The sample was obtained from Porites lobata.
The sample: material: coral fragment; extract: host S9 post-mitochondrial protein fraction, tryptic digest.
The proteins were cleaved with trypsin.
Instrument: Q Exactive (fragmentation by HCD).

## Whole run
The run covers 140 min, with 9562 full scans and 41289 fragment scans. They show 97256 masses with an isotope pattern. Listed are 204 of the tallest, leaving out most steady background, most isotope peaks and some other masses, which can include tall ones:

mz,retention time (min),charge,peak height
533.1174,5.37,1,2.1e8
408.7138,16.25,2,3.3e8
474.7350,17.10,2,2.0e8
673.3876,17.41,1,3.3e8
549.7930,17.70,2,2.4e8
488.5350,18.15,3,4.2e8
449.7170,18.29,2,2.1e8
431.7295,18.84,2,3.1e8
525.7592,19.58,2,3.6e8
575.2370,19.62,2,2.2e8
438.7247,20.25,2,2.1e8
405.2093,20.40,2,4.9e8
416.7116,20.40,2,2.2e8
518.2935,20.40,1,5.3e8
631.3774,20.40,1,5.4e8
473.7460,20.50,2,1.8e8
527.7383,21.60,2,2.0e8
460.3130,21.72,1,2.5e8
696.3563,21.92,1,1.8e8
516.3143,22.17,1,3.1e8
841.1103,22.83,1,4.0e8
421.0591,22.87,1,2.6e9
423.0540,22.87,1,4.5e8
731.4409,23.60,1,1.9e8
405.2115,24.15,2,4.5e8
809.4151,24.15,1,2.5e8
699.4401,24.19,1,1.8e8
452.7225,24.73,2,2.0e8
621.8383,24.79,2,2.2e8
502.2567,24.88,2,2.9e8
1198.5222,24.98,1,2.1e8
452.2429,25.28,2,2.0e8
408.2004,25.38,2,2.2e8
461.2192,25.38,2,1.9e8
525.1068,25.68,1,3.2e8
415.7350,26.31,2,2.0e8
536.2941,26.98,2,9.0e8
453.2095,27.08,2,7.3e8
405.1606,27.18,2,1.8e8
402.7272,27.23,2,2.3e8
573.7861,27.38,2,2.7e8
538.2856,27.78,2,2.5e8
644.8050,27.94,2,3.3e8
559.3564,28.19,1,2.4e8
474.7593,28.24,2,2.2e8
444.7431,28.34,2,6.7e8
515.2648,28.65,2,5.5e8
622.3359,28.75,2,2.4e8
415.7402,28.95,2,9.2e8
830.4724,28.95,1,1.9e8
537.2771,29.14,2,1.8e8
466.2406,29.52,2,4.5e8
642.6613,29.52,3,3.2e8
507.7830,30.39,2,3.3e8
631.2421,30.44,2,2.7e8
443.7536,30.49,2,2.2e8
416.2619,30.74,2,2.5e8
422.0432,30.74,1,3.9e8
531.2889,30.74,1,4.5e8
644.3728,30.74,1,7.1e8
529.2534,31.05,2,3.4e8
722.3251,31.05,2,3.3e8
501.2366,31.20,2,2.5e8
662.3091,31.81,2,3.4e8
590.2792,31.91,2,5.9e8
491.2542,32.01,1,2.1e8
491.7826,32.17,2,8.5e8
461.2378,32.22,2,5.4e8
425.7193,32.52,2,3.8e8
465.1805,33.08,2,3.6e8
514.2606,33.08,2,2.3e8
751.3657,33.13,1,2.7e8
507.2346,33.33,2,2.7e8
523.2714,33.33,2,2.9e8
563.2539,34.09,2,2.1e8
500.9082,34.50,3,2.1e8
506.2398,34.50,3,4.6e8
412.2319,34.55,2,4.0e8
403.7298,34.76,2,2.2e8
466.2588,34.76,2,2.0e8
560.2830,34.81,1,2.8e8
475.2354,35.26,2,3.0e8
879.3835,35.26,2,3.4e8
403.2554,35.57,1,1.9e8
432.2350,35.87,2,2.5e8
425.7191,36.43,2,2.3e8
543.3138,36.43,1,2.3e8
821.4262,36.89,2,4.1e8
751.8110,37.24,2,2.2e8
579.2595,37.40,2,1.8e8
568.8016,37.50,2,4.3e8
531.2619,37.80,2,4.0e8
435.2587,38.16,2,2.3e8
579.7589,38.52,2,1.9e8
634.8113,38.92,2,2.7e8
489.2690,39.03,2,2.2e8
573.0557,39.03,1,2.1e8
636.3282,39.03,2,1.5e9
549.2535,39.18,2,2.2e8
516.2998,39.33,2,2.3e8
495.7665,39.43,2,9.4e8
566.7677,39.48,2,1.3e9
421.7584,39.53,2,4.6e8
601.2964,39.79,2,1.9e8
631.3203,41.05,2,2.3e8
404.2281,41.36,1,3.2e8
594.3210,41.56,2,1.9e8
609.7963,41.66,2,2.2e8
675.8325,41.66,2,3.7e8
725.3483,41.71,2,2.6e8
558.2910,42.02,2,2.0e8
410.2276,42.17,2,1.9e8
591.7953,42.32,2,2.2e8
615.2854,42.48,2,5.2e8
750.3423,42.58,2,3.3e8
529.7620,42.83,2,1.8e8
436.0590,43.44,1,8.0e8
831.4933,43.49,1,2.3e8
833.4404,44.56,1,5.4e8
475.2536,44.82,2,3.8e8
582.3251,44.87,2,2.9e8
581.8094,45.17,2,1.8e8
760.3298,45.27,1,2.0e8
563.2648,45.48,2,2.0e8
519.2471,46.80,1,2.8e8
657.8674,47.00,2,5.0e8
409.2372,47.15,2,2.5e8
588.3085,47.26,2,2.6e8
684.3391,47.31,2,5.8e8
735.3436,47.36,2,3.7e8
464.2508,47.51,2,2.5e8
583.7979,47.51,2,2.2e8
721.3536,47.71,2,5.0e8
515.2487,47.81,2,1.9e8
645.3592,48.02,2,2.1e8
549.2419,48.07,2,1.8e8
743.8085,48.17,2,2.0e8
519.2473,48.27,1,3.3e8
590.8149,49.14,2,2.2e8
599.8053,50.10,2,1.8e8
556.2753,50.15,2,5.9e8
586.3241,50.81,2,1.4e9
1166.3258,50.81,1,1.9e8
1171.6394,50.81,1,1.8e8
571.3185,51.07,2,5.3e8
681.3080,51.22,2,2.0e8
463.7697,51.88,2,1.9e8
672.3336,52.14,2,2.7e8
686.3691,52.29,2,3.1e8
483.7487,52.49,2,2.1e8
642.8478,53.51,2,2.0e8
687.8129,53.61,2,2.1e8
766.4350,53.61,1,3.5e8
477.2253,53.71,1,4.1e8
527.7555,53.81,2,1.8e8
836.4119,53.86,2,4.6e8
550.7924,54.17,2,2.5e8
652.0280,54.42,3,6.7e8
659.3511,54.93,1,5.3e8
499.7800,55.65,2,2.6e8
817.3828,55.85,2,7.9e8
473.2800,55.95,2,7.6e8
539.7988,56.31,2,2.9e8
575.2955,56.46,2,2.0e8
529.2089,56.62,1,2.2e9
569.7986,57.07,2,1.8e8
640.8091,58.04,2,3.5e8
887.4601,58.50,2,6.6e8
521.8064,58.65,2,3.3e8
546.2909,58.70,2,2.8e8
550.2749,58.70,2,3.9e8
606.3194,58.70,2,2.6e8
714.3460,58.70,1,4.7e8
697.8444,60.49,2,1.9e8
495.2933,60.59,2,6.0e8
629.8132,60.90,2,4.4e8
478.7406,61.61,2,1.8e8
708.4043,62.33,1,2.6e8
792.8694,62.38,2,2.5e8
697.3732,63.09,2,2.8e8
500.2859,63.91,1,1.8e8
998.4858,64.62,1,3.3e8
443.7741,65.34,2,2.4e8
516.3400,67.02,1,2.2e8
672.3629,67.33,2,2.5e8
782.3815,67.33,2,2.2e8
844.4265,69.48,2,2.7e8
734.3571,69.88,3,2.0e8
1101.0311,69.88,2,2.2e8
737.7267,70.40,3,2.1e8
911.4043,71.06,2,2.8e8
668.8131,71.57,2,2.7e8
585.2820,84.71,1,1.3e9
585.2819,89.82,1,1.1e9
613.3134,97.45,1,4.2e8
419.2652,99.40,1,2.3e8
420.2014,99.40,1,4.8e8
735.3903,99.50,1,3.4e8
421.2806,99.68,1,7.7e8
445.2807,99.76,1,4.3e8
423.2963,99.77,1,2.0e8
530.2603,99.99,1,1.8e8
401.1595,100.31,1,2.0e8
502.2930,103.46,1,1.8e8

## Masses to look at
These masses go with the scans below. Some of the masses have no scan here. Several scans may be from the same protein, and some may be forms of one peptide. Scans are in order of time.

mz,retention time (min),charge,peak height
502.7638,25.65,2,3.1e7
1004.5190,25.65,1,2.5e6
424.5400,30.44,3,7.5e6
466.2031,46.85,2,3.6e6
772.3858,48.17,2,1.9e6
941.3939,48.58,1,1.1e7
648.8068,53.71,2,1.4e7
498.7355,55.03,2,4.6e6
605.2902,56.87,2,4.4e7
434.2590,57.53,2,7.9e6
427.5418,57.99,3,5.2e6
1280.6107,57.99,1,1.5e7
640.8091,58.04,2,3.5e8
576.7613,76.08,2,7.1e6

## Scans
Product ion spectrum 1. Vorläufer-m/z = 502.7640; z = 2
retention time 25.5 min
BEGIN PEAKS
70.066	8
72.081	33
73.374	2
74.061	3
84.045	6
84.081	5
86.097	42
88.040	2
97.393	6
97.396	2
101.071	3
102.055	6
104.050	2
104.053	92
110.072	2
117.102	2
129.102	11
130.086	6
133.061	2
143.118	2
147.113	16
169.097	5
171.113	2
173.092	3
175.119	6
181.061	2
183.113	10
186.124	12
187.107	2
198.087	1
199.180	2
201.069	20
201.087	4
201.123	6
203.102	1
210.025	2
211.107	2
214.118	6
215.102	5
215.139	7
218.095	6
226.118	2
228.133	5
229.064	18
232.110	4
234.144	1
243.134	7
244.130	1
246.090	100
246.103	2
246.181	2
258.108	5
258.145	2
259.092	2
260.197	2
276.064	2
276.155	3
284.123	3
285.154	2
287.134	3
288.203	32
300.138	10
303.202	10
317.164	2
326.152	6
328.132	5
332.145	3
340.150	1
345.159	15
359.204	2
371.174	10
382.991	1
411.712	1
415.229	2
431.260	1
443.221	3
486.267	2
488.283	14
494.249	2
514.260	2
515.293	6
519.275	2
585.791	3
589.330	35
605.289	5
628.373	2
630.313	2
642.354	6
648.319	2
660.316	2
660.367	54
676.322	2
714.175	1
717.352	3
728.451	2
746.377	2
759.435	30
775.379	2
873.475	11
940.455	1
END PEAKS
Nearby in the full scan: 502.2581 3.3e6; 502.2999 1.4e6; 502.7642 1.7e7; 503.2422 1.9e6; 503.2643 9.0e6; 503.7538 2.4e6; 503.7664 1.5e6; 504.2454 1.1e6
Assignment: MNVATGQGVK
Confidence: confident, 99%
From: Uncharacterized protein (PLOB_00044627, A0ABN8PKS5)
Peak labels:
147.11 → y1
246.18 → y2
303.20 → y3
431.26 → y4
488.28 → y5
589.33 → y6
660.37 → y7
759.44 → y8
873.48 → y9
246.09 → b2
345.16 → b3
129.10 → y1-H2O
130.09 → y1-NH3
642.35 → y7-H2O
229.06 → b2-NH3
328.13 → b3-NH3
218.10 → a2
317.16 → a3
494.25 → prec-NH3^2+
143.12 → internal-VA-CO
171.11 → internal-VA
173.09 → internal-AT
186.12 → internal-NV-CO
214.12 → internal-NV
285.15 → internal-NVA
287.13 → internal-TGQ
72.08 → imm. V
74.06 → imm. T
84.05 → imm. Q-NH3
84.08 → imm. K-NH3
101.07 → imm. Q
104.05 → imm. M

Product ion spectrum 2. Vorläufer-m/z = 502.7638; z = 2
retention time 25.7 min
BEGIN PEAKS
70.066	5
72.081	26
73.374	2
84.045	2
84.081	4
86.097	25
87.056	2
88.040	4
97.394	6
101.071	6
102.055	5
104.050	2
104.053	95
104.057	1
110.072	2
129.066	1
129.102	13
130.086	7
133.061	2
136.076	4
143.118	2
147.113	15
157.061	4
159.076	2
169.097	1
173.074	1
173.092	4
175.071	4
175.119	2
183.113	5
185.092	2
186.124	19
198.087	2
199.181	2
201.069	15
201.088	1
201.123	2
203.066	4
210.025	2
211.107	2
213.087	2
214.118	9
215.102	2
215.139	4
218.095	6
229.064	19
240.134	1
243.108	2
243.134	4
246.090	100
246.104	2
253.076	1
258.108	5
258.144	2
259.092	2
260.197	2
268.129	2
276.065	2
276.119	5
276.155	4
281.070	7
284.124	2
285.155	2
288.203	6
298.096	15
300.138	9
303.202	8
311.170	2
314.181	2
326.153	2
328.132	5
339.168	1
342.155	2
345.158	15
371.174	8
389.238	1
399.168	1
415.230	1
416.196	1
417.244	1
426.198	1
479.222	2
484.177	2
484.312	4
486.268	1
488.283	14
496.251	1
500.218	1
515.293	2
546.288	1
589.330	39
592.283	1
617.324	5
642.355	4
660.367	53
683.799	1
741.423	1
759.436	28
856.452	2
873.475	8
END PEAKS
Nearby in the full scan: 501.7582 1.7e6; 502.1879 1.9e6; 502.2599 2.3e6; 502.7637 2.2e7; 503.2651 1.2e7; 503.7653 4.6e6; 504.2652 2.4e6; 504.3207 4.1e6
The same precursor as scan 1 and at about the same time. Recurring here: that scan's b3, y1, y3, y5, y6, y7, y8 and y9.
Assignment: MNVATGQGVK
Confidence: confident, 99%
From: Uncharacterized protein (PLOB_00044627, A0ABN8PKS5)
Peak labels:
147.11 → y1
303.20 → y3
488.28 → y5
589.33 → y6
660.37 → y7
759.44 → y8
873.48 → y9
246.09 → b2
345.16 → b3
416.20 → b4
129.10 → y1-H2O
130.09 → y1-NH3
642.36 → y7-H2O
741.42 → y8-H2O
856.45 → y9-NH3
229.06 → b2-NH3
328.13 → b3-NH3
399.17 → b4-NH3
500.22 → b5-NH3
218.10 → a2
159.08 → internal-TG
173.09 → internal-AT
186.12 → internal-NV-CO
214.12 → internal-NV
243.11 → internal-GQG
285.16 → internal-NVA
72.08 → imm. V
84.05 → imm. Q-NH3
84.08 → imm. K-NH3
87.06 → imm. N
101.07 → imm. Q
104.05 → imm. M

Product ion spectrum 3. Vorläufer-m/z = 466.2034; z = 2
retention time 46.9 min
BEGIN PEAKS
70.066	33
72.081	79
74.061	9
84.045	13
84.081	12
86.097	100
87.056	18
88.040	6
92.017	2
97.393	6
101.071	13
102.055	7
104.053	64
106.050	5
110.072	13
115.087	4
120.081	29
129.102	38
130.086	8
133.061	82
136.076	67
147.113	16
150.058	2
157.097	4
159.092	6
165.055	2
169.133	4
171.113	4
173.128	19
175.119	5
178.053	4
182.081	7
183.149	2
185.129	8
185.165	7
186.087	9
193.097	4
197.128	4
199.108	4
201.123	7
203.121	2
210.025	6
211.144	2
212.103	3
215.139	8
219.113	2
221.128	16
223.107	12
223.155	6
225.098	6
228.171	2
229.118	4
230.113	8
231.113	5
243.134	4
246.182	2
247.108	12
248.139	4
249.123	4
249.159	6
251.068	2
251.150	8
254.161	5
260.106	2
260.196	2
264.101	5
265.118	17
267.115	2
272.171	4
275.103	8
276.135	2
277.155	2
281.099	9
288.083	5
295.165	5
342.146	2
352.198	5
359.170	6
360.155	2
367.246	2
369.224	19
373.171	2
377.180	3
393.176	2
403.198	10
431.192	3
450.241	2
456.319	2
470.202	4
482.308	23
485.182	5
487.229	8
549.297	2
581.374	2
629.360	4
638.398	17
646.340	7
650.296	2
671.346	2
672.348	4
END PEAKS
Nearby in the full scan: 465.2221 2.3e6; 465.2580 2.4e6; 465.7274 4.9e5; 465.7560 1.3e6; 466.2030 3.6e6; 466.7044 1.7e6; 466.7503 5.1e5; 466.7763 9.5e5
Assignment: not identified

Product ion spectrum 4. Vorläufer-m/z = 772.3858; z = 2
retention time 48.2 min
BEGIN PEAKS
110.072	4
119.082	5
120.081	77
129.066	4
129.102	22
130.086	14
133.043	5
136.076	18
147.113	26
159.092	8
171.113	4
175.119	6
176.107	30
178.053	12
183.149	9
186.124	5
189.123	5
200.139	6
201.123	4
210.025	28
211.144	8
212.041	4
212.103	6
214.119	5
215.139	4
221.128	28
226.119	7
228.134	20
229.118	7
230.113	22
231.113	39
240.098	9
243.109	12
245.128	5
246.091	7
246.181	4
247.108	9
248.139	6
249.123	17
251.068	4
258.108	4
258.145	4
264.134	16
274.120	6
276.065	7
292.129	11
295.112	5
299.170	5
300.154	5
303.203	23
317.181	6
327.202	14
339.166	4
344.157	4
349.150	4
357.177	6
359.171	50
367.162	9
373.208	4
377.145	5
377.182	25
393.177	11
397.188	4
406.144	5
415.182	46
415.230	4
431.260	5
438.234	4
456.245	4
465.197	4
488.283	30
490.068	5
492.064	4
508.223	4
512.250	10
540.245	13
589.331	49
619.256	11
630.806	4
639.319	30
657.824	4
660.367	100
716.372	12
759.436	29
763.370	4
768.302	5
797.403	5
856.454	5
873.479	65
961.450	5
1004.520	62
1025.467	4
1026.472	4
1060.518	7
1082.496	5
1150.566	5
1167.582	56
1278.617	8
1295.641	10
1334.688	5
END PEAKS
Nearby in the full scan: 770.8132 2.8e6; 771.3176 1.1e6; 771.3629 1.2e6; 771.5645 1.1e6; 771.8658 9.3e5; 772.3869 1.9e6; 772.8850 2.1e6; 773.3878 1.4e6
Against scan 1, this peptide measures about 539.24 Da heavier. Shared peaks include that scan's y2, y3, y4, y5, y6, y7, y8 and y9.
Assignment: FTQYMNVATGQGVK
Confidence: confident, 99%
From: Uncharacterized protein (PLOB_00044627, A0ABN8PKS5)
Peak labels:
147.11 → y1
246.18 → y2
303.20 → y3
431.26 → y4
488.28 → y5
589.33 → y6
660.37 → y7
759.44 → y8
873.48 → y9
1004.52 → y10
1167.58 → y11
1295.64 → y12
249.12 → b2
377.18 → b3
540.25 → b4
129.10 → y1-H2O
130.09 → y1-NH3
856.45 → y9-NH3
1150.57 → y11-NH3
1278.62 → y12-NH3
639.32 → y12-H2O^2+
231.11 → b2-H2O
359.17 → b3-H2O
768.30 → b6-NH3
221.13 → a2
512.25 → a4
763.37 → prec-H2O^2+
171.11 → internal-VA
186.12 → internal-NV-CO
212.10 → internal-TQ-H2O
214.12 → internal-NV
230.11 → internal-TQ
243.11 → internal-GQG
246.09 → internal-MN
264.13 → internal-QY-CO
292.13 → internal-QY
295.11 → internal-YM
344.16 → internal-TGQG
393.18 → internal-TQY
508.22 → internal-YMNV
120.08 → imm. F
136.08 → imm. Y

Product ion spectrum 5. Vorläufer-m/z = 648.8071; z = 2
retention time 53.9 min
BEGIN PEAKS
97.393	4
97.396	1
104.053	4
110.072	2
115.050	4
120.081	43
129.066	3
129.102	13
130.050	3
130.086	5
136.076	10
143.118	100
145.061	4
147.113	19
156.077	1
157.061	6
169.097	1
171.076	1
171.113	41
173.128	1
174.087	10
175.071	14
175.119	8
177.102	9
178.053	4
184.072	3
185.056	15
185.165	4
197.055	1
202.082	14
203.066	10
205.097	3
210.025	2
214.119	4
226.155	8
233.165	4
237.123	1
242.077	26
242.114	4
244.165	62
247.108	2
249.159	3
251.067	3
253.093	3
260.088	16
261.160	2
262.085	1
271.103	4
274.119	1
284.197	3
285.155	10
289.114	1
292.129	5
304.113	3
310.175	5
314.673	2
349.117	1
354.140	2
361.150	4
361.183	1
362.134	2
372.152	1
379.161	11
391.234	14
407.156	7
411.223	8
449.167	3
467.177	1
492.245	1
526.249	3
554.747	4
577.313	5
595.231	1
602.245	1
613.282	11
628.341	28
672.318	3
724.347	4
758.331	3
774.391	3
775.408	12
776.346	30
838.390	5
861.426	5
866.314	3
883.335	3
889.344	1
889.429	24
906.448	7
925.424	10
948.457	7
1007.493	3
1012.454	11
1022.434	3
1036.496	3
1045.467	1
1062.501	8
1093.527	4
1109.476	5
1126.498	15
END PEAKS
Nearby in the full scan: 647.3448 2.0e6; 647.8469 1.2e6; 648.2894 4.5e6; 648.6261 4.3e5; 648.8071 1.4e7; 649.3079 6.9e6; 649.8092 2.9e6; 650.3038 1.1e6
Assignment: AVNSSNM(ox)WFPK
Confidence: confident, 99%
From: Uncharacterized protein (PLOB_00044627, A0ABN8PKS5)
Peak labels:
147.11 → y1
244.17 → y2
391.23 → y3
577.31 → y4
724.35 → y5
838.39 → y6
925.42 → y7
1012.45 → y8
1126.50 → y9
613.28 → y10^2+
171.11 → b2
285.16 → b3
129.10 → y1-H2O
130.09 → y1-NH3
226.16 → y2-H2O
774.39 → y6-CH4SO
861.43 → y7-CH4SO
948.46 → y8-CH4SO
1062.50 → y9-CH4SO
1109.48 → y9-NH3
554.75 → y9-H2O^2+
889.34 → b8-NH3
143.12 → a2
157.06 → internal-SS-H2O
174.09 → internal-NS-CO
175.07 → internal-SS
184.07 → internal-NS-H2O
202.08 → internal-NS
214.12 → internal-VN
262.09 → internal-NM(ox)
271.10 → internal-NSS-H2O
289.11 → internal-NSS
349.12 → internal-SNM(ox)
595.23 → internal-NM(ox)WF
104.05 → imm. M
120.08 → imm. F

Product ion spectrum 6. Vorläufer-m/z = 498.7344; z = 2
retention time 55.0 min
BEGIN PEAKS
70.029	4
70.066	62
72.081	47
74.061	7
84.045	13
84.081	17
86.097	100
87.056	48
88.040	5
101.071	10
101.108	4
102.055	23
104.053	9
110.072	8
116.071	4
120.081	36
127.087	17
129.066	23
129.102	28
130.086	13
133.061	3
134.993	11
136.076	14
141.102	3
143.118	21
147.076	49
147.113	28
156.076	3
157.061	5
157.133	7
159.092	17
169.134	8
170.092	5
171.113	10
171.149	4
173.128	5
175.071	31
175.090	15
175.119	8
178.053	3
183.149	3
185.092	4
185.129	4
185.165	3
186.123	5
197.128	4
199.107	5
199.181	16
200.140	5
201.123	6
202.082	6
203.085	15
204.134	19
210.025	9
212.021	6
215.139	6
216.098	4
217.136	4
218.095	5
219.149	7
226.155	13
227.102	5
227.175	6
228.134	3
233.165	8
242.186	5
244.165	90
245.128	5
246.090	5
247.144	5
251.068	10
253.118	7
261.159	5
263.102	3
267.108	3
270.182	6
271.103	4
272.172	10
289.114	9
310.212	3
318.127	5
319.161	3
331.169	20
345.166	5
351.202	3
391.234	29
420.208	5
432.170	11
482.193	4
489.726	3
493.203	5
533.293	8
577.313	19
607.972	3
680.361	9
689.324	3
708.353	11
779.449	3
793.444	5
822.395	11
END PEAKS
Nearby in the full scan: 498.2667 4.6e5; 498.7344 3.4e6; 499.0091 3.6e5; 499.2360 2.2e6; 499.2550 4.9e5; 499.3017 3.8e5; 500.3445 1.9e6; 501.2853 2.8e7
Compared with scan 5, this peptide measures about 300.15 Da lighter. The peaks in common include that scan's y1, y2, y3 and y4.
Assignment: SSNMWFPK
Confidence: confident, 99%
From: Uncharacterized protein (PLOB_00044627, A0ABN8PKS5)
Peak labels:
147.11 → y1
244.17 → y2
391.23 → y3
577.31 → y4
708.35 → y5
822.40 → y6
175.07 → b2
289.11 → b3
129.10 → y1-H2O
130.09 → y1-NH3
226.16 → y2-H2O
157.06 → b2-H2O
271.10 → b3-H2O
147.08 → a2
489.73 → prec-H2O^2+
432.17 → internal-NMW
70.07 → imm. P
84.08 → imm. K-NH3
87.06 → imm. N
101.11 → imm. K
104.05 → imm. M
120.08 → imm. F
159.09 → imm. W

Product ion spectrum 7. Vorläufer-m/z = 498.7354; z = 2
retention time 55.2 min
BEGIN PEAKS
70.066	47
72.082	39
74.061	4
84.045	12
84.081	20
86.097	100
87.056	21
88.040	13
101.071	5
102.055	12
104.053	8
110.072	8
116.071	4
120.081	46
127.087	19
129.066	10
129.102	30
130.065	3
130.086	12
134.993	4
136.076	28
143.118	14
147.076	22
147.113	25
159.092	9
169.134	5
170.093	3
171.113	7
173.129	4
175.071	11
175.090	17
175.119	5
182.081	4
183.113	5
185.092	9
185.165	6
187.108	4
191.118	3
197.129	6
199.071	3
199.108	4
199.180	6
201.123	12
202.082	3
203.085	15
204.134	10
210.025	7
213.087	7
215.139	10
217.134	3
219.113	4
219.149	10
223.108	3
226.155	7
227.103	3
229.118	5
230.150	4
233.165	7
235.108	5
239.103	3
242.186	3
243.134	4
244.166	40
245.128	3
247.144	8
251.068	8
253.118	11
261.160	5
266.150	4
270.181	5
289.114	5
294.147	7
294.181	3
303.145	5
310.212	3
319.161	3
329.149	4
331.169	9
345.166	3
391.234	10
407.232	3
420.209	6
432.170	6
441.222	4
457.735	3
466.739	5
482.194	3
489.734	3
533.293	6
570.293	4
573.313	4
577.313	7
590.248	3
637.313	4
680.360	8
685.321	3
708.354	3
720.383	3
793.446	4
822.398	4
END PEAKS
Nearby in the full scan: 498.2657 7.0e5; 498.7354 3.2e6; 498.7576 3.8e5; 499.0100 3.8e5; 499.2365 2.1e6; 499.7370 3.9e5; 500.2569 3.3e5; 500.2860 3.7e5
Same precursor as scan 6 and at about the same time. Recurring here: that scan's b2, b3, y1, y2, y3, y4, y5 and y6.
Assignment: SSNMWFPK
Confidence: confident, 99%
From: Uncharacterized protein (PLOB_00044627, A0ABN8PKS5)
Peak labels:
147.11 → y1
244.17 → y2
391.23 → y3
577.31 → y4
708.35 → y5
822.40 → y6
175.07 → b2
289.11 → b3
129.10 → y1-H2O
130.09 → y1-NH3
226.16 → y2-H2O
147.08 → a2
489.73 → prec-H2O^2+
432.17 → internal-NMW
70.07 → imm. P
84.08 → imm. K-NH3
87.06 → imm. N
104.05 → imm. M
120.08 → imm. F
159.09 → imm. W

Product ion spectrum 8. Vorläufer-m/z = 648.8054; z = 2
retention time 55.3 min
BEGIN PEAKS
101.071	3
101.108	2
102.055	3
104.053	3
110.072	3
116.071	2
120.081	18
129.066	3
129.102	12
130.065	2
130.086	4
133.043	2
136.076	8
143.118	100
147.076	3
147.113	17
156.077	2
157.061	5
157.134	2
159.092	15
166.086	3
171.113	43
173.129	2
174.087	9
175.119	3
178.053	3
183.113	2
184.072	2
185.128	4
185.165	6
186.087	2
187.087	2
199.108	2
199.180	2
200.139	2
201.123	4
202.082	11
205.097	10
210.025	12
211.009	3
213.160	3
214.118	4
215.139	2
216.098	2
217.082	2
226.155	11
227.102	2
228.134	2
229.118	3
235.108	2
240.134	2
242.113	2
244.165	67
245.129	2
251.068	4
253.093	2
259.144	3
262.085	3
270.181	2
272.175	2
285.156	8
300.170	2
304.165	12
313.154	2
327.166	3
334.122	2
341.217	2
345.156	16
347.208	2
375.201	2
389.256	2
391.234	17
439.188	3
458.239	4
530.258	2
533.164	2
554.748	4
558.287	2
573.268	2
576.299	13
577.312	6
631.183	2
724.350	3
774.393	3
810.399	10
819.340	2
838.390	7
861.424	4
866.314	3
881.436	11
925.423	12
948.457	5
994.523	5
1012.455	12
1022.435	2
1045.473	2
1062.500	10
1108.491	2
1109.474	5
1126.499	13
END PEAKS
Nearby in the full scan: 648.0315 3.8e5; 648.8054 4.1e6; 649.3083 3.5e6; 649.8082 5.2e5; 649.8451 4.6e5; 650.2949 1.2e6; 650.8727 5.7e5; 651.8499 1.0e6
The same precursor as scan 5. Shared peaks include that scan's y2, y3, y4, y5, y6, y7, y8 and y9.
Assignment: AVNSSNM(ox)WFPK
Confidence: confident, 99%
From: Uncharacterized protein (PLOB_00044627, A0ABN8PKS5)
Peak labels:
147.11 → y1
244.17 → y2
391.23 → y3
577.31 → y4
724.35 → y5
838.39 → y6
925.42 → y7
1012.46 → y8
1126.50 → y9
171.11 → b2
285.16 → b3
573.27 → b6
129.10 → y1-H2O
130.09 → y1-NH3
226.16 → y2-H2O
774.39 → y6-CH4SO
861.42 → y7-CH4SO
948.46 → y8-CH4SO
1062.50 → y9-CH4SO
1108.49 → y9-H2O
1109.47 → y9-NH3
554.75 → y9-H2O^2+
143.12 → a2
174.09 → internal-NS-CO
184.07 → internal-NS-H2O
202.08 → internal-NS
214.12 → internal-VN
245.13 → internal-FP
262.09 → internal-NM(ox)
334.12 → internal-M(ox)W
101.11 → imm. K
104.05 → imm. M
120.08 → imm. F
159.09 → imm. W

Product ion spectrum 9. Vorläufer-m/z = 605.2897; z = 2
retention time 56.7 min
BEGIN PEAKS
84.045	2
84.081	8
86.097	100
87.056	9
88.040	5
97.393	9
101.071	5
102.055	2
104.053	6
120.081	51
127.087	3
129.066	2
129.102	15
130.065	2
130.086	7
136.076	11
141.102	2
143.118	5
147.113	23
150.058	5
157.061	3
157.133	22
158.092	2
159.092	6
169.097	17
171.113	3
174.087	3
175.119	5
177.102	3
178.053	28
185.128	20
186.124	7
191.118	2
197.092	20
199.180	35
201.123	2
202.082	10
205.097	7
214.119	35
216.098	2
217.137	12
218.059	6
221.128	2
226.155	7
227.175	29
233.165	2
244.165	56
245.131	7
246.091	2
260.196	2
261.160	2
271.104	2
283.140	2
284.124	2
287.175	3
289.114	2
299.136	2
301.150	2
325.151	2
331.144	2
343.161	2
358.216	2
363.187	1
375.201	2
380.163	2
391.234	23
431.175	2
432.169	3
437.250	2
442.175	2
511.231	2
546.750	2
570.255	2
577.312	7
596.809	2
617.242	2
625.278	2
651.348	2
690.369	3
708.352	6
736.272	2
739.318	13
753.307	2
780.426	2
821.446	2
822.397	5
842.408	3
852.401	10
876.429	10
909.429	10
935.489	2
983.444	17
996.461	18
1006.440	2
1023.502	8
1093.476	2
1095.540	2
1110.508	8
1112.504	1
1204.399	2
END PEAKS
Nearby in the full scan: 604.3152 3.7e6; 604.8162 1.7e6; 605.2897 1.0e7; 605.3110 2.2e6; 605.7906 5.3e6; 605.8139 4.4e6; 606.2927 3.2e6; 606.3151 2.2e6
Compared with scan 7, the neutral mass is about 213.11 Da heavier. Shared peaks include that scan's y1, y2, y3, y4, y5 and y6.
Assignment: VNSSNMWFPK
Confidence: confident, 99%
From: Uncharacterized protein (PLOB_00044627, A0ABN8PKS5)
Peak labels:
147.11 → y1
244.17 → y2
391.23 → y3
577.31 → y4
708.35 → y5
822.40 → y6
909.43 → y7
996.46 → y8
1110.51 → y9
214.12 → b2
301.15 → b3
129.10 → y1-H2O
130.09 → y1-NH3
226.16 → y2-H2O
1093.48 → y9-NH3
546.75 → y9-H2O^2+
197.09 → b2-NH3
283.14 → b3-H2O
284.12 → b3-NH3
186.12 → a2
271.10 → internal-NSS-H2O
289.11 → internal-NSS
432.17 → internal-NMW
84.08 → imm. K-NH3
87.06 → imm. N
104.05 → imm. M
120.08 → imm. F
159.09 → imm. W

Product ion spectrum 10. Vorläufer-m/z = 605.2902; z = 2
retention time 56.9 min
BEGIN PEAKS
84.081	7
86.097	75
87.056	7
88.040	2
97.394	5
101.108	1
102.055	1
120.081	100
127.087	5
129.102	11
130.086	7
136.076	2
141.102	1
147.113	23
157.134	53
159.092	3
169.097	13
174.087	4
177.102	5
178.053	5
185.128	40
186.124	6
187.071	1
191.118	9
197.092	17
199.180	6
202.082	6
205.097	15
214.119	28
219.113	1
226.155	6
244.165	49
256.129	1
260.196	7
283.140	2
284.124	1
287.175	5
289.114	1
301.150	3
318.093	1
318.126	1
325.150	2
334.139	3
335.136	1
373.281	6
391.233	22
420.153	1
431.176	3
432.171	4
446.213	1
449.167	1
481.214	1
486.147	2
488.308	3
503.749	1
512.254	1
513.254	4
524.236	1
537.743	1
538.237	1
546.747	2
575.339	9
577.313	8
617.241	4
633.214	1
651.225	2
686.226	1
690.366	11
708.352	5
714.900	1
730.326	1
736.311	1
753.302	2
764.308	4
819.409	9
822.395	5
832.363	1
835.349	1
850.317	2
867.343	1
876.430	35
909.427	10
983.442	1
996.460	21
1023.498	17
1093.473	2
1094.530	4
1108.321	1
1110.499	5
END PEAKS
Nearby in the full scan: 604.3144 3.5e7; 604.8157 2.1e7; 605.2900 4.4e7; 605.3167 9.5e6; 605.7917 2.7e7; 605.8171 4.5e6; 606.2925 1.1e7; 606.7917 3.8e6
The same precursor as scan 9 and at about the same time. The peaks in common include scan 9's y2, y3, y4, y5, y6, y7, y8 and y9.
Assignment: VNSSNMWFPK
Confidence: confident, 99%
From: Uncharacterized protein (PLOB_00044627, A0ABN8PKS5)
Peak labels:
147.11 → y1
244.17 → y2
391.23 → y3
577.31 → y4
708.35 → y5
822.40 → y6
909.43 → y7
996.46 → y8
1110.50 → y9
214.12 → b2
301.15 → b3
129.10 → y1-H2O
130.09 → y1-NH3
226.16 → y2-H2O
446.21 → y7-H2O^2+
1093.47 → y9-NH3
546.75 → y9-H2O^2+
197.09 → b2-NH3
283.14 → b3-H2O
284.12 → b3-NH3
186.12 → a2
174.09 → internal-NS-CO
202.08 → internal-NS
289.11 → internal-NSS
318.13 → internal-MW
420.15 → internal-SSNM
432.17 → internal-NMW
84.08 → imm. K-NH3
87.06 → imm. N
101.11 → imm. K
120.08 → imm. F
159.09 → imm. W

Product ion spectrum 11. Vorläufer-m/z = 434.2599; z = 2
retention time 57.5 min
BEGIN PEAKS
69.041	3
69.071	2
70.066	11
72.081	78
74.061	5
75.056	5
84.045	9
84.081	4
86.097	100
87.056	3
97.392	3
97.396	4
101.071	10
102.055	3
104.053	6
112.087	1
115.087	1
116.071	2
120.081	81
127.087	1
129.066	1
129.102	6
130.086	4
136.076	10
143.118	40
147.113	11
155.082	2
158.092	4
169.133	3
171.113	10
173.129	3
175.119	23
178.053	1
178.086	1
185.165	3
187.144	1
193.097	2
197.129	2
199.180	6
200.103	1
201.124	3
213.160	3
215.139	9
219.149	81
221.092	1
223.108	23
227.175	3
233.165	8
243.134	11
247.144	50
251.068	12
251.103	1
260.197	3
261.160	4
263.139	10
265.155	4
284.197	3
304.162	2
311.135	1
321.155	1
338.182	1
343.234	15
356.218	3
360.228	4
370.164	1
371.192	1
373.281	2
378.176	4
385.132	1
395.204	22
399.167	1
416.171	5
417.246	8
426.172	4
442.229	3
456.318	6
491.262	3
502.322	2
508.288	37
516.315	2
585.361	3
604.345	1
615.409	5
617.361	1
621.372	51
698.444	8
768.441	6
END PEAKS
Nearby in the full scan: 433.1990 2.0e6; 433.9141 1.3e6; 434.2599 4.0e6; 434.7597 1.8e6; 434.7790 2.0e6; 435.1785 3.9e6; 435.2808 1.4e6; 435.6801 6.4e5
Assignment: VFIIGYR
Confidence: confident, 99%
From: Uncharacterized protein (PLOB_00044627, A0ABN8PKS5)
Peak labels:
175.12 → y1
338.18 → y2
395.20 → y3
508.29 → y4
621.37 → y5
768.44 → y6
247.14 → b2
360.23 → b3
158.09 → y1-NH3
321.16 → y2-NH3
378.18 → y3-NH3
491.26 → y4-NH3
604.35 → y5-NH3
219.15 → a2
143.12 → internal-IG-CO
171.11 → internal-IG
193.10 → internal-GY-CO
199.18 → internal-II-CO
221.09 → internal-GY
227.18 → internal-II
233.17 → internal-FI-CO
261.16 → internal-FI
284.20 → internal-IIG
72.08 → imm. V
86.10 → imm. L/I
112.09 → imm. R-NH3
120.08 → imm. F
136.08 → imm. Y

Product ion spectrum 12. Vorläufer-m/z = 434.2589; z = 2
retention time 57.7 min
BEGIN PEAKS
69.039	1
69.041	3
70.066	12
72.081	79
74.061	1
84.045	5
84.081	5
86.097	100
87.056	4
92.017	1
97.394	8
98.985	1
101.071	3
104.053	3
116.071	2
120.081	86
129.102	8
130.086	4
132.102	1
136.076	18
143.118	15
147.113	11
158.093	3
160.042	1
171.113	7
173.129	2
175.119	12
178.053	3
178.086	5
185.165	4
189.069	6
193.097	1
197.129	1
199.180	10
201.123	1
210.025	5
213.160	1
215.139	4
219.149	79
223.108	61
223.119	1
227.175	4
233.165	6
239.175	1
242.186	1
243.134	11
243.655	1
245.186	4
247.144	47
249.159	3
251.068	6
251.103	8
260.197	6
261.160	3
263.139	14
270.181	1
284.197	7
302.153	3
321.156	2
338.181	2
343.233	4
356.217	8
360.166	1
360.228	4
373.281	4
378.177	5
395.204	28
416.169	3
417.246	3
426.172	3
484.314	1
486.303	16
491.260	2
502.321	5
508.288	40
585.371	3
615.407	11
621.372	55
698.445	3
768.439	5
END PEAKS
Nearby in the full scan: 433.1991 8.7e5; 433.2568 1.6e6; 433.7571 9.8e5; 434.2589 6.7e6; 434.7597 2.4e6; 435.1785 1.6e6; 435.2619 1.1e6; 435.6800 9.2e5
Same precursor as scan 11 and at about the same time. Shared peaks include that scan's b2, b3, y1, y2, y3, y4, y5 and y6.
Assignment: VFIIGYR
Confidence: confident, 99%
From: Uncharacterized protein (PLOB_00044627, A0ABN8PKS5)
Peak labels:
175.12 → y1
338.18 → y2
395.20 → y3
508.29 → y4
621.37 → y5
768.44 → y6
247.14 → b2
360.23 → b3
158.09 → y1-NH3
321.16 → y2-NH3
378.18 → y3-NH3
491.26 → y4-NH3
219.15 → a2
143.12 → internal-IG-CO
171.11 → internal-IG
199.18 → internal-II-CO
227.18 → internal-II
233.17 → internal-FI-CO
261.16 → internal-FI
284.20 → internal-IIG
72.08 → imm. V
86.10 → imm. L/I
120.08 → imm. F
136.08 → imm. Y

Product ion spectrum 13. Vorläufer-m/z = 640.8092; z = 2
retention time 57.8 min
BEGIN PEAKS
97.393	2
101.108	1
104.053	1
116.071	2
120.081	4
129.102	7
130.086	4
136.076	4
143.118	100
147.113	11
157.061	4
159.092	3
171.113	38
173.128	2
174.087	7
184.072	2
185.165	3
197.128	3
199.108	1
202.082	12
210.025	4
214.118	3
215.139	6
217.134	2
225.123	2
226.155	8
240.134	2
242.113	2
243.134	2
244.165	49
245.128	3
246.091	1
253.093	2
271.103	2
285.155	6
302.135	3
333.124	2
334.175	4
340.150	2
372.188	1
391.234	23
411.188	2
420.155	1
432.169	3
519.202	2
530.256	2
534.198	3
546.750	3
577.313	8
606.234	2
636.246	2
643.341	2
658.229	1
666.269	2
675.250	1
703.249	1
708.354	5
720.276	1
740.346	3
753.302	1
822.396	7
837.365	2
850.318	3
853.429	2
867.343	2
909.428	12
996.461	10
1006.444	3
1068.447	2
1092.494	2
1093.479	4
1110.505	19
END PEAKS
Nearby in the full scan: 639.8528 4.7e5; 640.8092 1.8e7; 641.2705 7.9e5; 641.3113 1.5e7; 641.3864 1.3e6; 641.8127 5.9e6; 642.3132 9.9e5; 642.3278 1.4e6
Against scan 8, this peptide measures about 15.99 Da lighter. Recurring here: scan 8's b2, b3, y1, y2, y3 and y4. Shifted by that mass: that scan's y5 to 708.35, y6 to 822.40, y7 to 909.43, y8 to 996.46, y9 to 1110.51.
Assignment: AVNSSNMWFPK
Confidence: confident, 99%
From: Uncharacterized protein (PLOB_00044627, A0ABN8PKS5)
Peak labels:
147.11 → y1
244.17 → y2
391.23 → y3
577.31 → y4
708.35 → y5
822.40 → y6
909.43 → y7
996.46 → y8
1110.51 → y9
171.11 → b2
285.16 → b3
372.19 → b4
129.10 → y1-H2O
130.09 → y1-NH3
226.16 → y2-H2O
1092.49 → y9-H2O
1093.48 → y9-NH3
546.75 → y9-H2O^2+
143.12 → a2
174.09 → internal-NS-CO
184.07 → internal-NS-H2O
202.08 → internal-NS
214.12 → internal-VN
217.13 → internal-FP-CO
245.13 → internal-FP
246.09 → internal-NM
333.12 → internal-SNM
420.16 → internal-SSNM
432.17 → internal-NMW
519.20 → internal-SNMW
101.11 → imm. K
104.05 → imm. M
120.08 → imm. F
159.09 → imm. W

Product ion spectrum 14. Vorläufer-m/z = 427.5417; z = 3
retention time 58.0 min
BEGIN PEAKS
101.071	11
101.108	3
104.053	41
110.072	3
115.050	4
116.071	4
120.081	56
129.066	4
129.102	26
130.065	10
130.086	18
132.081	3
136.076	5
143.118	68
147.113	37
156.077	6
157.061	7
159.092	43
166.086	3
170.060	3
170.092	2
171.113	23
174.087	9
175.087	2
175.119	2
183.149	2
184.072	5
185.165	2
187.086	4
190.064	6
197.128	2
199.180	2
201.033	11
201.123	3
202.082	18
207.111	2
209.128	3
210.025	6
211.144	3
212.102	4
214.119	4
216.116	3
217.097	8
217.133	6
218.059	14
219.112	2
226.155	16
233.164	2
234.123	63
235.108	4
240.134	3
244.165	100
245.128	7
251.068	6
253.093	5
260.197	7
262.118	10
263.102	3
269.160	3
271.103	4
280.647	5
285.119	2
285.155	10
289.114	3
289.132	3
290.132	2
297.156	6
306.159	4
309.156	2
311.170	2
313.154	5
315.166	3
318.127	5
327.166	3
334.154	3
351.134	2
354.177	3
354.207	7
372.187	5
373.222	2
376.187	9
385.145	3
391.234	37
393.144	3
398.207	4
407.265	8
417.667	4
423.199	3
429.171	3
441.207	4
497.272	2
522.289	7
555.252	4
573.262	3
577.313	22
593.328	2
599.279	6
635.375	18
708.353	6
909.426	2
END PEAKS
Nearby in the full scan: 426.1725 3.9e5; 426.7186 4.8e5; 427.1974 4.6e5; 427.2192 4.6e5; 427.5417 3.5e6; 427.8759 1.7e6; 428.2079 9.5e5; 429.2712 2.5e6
The same neutral mass as scan 13, at another charge and at about the same time. Recurring here: that scan's b3, b4, y1, y2, y3, y4, y5 and y7.
Assignment: AVNSSNMWFPK
Confidence: confident, 99%
From: Uncharacterized protein (PLOB_00044627, A0ABN8PKS5)
Peak labels:
147.11 → y1
244.17 → y2
391.23 → y3
577.31 → y4
708.35 → y5
909.43 → y7
171.11 → b2
285.16 → b3
372.19 → b4
573.26 → b6
129.10 → y1-H2O
130.09 → y1-NH3
226.16 → y2-H2O
373.22 → y3-H2O
280.65 → y4-NH3^2+
354.18 → b4-H2O
441.21 → b5-H2O
555.25 → b6-H2O
143.12 → a2
174.09 → internal-NS-CO
184.07 → internal-NS-H2O
202.08 → internal-NS
214.12 → internal-VN
217.13 → internal-FP-CO
245.13 → internal-FP
271.10 → internal-NSS-H2O
289.11 → internal-NSS
290.13 → internal-MW-CO
306.16 → internal-WF-CO
318.13 → internal-MW
334.15 → internal-WF
101.11 → imm. K
104.05 → imm. M
120.08 → imm. F
159.09 → imm. W

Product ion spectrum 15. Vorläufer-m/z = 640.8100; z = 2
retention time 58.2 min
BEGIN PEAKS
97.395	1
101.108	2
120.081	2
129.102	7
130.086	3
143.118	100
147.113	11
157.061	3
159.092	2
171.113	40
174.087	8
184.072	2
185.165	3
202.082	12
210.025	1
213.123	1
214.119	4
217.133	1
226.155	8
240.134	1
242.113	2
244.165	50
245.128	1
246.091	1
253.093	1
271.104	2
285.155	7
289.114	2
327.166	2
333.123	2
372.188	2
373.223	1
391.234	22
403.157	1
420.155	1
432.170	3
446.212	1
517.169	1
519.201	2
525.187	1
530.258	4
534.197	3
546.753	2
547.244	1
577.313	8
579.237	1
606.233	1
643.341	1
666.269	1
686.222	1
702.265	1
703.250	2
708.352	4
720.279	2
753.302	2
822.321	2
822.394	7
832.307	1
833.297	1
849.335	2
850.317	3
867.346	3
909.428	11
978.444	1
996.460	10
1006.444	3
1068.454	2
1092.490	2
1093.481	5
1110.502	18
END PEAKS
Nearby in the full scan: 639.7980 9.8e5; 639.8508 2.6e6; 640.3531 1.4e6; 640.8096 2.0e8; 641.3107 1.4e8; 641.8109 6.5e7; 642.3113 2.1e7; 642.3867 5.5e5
The same precursor as scan 13 and at about the same time. Shared peaks include scan 13's y2, y3, y4, y5, y6, y7, y8 and y9.
Assignment: AVNSSNMWFPK
Confidence: confident, 99%
From: Uncharacterized protein (PLOB_00044627, A0ABN8PKS5)
Peak labels:
147.11 → y1
244.17 → y2
391.23 → y3
577.31 → y4
708.35 → y5
822.39 → y6
909.43 → y7
996.46 → y8
1110.50 → y9
171.11 → b2
285.16 → b3
372.19 → b4
129.10 → y1-H2O
130.09 → y1-NH3
226.16 → y2-H2O
373.22 → y3-H2O
446.21 → y7-H2O^2+
978.44 → y8-H2O
1092.49 → y9-H2O
1093.48 → y9-NH3
546.75 → y9-H2O^2+
547.24 → y9-NH3^2+
143.12 → a2
174.09 → internal-NS-CO
184.07 → internal-NS-H2O
202.08 → internal-NS
214.12 → internal-VN
217.13 → internal-FP-CO
245.13 → internal-FP
246.09 → internal-NM
271.10 → internal-NSS-H2O
289.11 → internal-NSS
333.12 → internal-SNM
403.16 → internal-NSSN
420.16 → internal-SSNM
432.17 → internal-NMW
519.20 → internal-SNMW
579.24 → internal-NMWF
101.11 → imm. K
120.08 → imm. F
159.09 → imm. W

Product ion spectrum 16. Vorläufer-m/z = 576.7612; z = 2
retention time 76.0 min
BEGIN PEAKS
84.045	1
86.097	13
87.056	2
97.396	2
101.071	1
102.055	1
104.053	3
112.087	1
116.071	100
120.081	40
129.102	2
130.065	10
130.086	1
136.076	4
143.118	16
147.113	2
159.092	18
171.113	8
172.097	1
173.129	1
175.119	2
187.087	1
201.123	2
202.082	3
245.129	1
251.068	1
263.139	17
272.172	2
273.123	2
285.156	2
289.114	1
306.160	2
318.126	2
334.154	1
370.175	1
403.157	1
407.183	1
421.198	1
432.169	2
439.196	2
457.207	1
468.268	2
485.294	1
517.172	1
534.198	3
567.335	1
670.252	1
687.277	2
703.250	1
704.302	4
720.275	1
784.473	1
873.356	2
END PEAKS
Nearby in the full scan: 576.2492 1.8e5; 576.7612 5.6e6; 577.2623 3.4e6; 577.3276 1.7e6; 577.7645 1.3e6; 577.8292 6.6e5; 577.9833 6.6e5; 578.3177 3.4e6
Relative to scan 14, the neutral mass is about 128.10 Da lighter. Recurring here: that scan's b2 and b3. Moved by the same mass: that scan's y2 to 116.07 (y1 here), y3 to 263.14 (y2 here).
Assignment: AVNSSNMWFP
Confidence: confident, 98%
From: Uncharacterized protein (PLOB_00044627, A0ABN8PKS5)
Peak labels:
116.07 → y1
263.14 → y2
171.11 → b2
285.16 → b3
704.30 → b7
245.13 → y2-H2O
687.28 → b7-NH3
873.36 → b8-NH3
143.12 → a2
202.08 → internal-NS
289.11 → internal-NSS
306.16 → internal-WF-CO
318.13 → internal-MW
334.15 → internal-WF
403.16 → internal-NSSN
432.17 → internal-NMW
87.06 → imm. N
104.05 → imm. M
120.08 → imm. F
159.09 → imm. W

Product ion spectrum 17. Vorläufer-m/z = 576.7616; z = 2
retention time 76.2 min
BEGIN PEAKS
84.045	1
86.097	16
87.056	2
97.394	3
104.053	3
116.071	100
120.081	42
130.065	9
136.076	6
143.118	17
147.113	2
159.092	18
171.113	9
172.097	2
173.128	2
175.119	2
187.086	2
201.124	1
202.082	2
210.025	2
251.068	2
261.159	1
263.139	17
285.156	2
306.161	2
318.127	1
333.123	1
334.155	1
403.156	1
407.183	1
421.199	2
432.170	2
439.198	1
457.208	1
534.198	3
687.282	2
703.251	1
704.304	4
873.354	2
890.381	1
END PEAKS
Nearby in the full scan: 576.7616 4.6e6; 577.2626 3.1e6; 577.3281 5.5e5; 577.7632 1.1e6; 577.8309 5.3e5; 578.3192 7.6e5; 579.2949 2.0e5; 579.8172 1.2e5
Same precursor as scan 16 and at about the same time. The peaks in common include that scan's b2, b3, b7, y1 and y2.
Assignment: AVNSSNMWFP
Confidence: confident, 99%
From: Uncharacterized protein (PLOB_00044627, A0ABN8PKS5)
Peak labels:
116.07 → y1
263.14 → y2
171.11 → b2
285.16 → b3
704.30 → b7
890.38 → b8
687.28 → b7-NH3
873.35 → b8-NH3
143.12 → a2
202.08 → internal-NS
306.16 → internal-WF-CO
318.13 → internal-MW
333.12 → internal-SNM
334.16 → internal-WF
403.16 → internal-NSSN
432.17 → internal-NMW
87.06 → imm. N
104.05 → imm. M
120.08 → imm. F
159.09 → imm. W

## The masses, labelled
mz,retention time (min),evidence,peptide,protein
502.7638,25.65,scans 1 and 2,MNVATGQGVK,Uncharacterized protein (A0ABN8PKS5)
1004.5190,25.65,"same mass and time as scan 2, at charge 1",MNVATGQGVK,Uncharacterized protein (A0ABN8PKS5)
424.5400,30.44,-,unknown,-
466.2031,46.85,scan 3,unknown,-
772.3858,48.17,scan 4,FTQYMNVATGQGVK,Uncharacterized protein (A0ABN8PKS5)
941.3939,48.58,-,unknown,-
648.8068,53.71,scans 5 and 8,AVNSSNM(ox)WFPK,Uncharacterized protein (A0ABN8PKS5)
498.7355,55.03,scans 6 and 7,SSNMWFPK,Uncharacterized protein (A0ABN8PKS5)
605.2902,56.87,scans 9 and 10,VNSSNMWFPK,Uncharacterized protein (A0ABN8PKS5)
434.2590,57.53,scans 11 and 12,VFIIGYR,Uncharacterized protein (A0ABN8PKS5)
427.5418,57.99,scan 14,AVNSSNMWFPK,Uncharacterized protein (A0ABN8PKS5)
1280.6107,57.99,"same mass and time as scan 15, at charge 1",AVNSSNMWFPK,Uncharacterized protein (A0ABN8PKS5)
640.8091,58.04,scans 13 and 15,AVNSSNMWFPK,Uncharacterized protein (A0ABN8PKS5)
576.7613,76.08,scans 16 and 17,AVNSSNMWFP,Uncharacterized protein (A0ABN8PKS5)

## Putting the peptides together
- Scans 1, 2, 4, 5, 6, 7, 8, 9, 10, 11, 12, 13, 14, 15, 16 and 17: 7 peptides of Uncharacterized protein (PLOB_00044627, A0ABN8PKS5). These scans cover residues 65-89 and 118-124 of its 124 residues.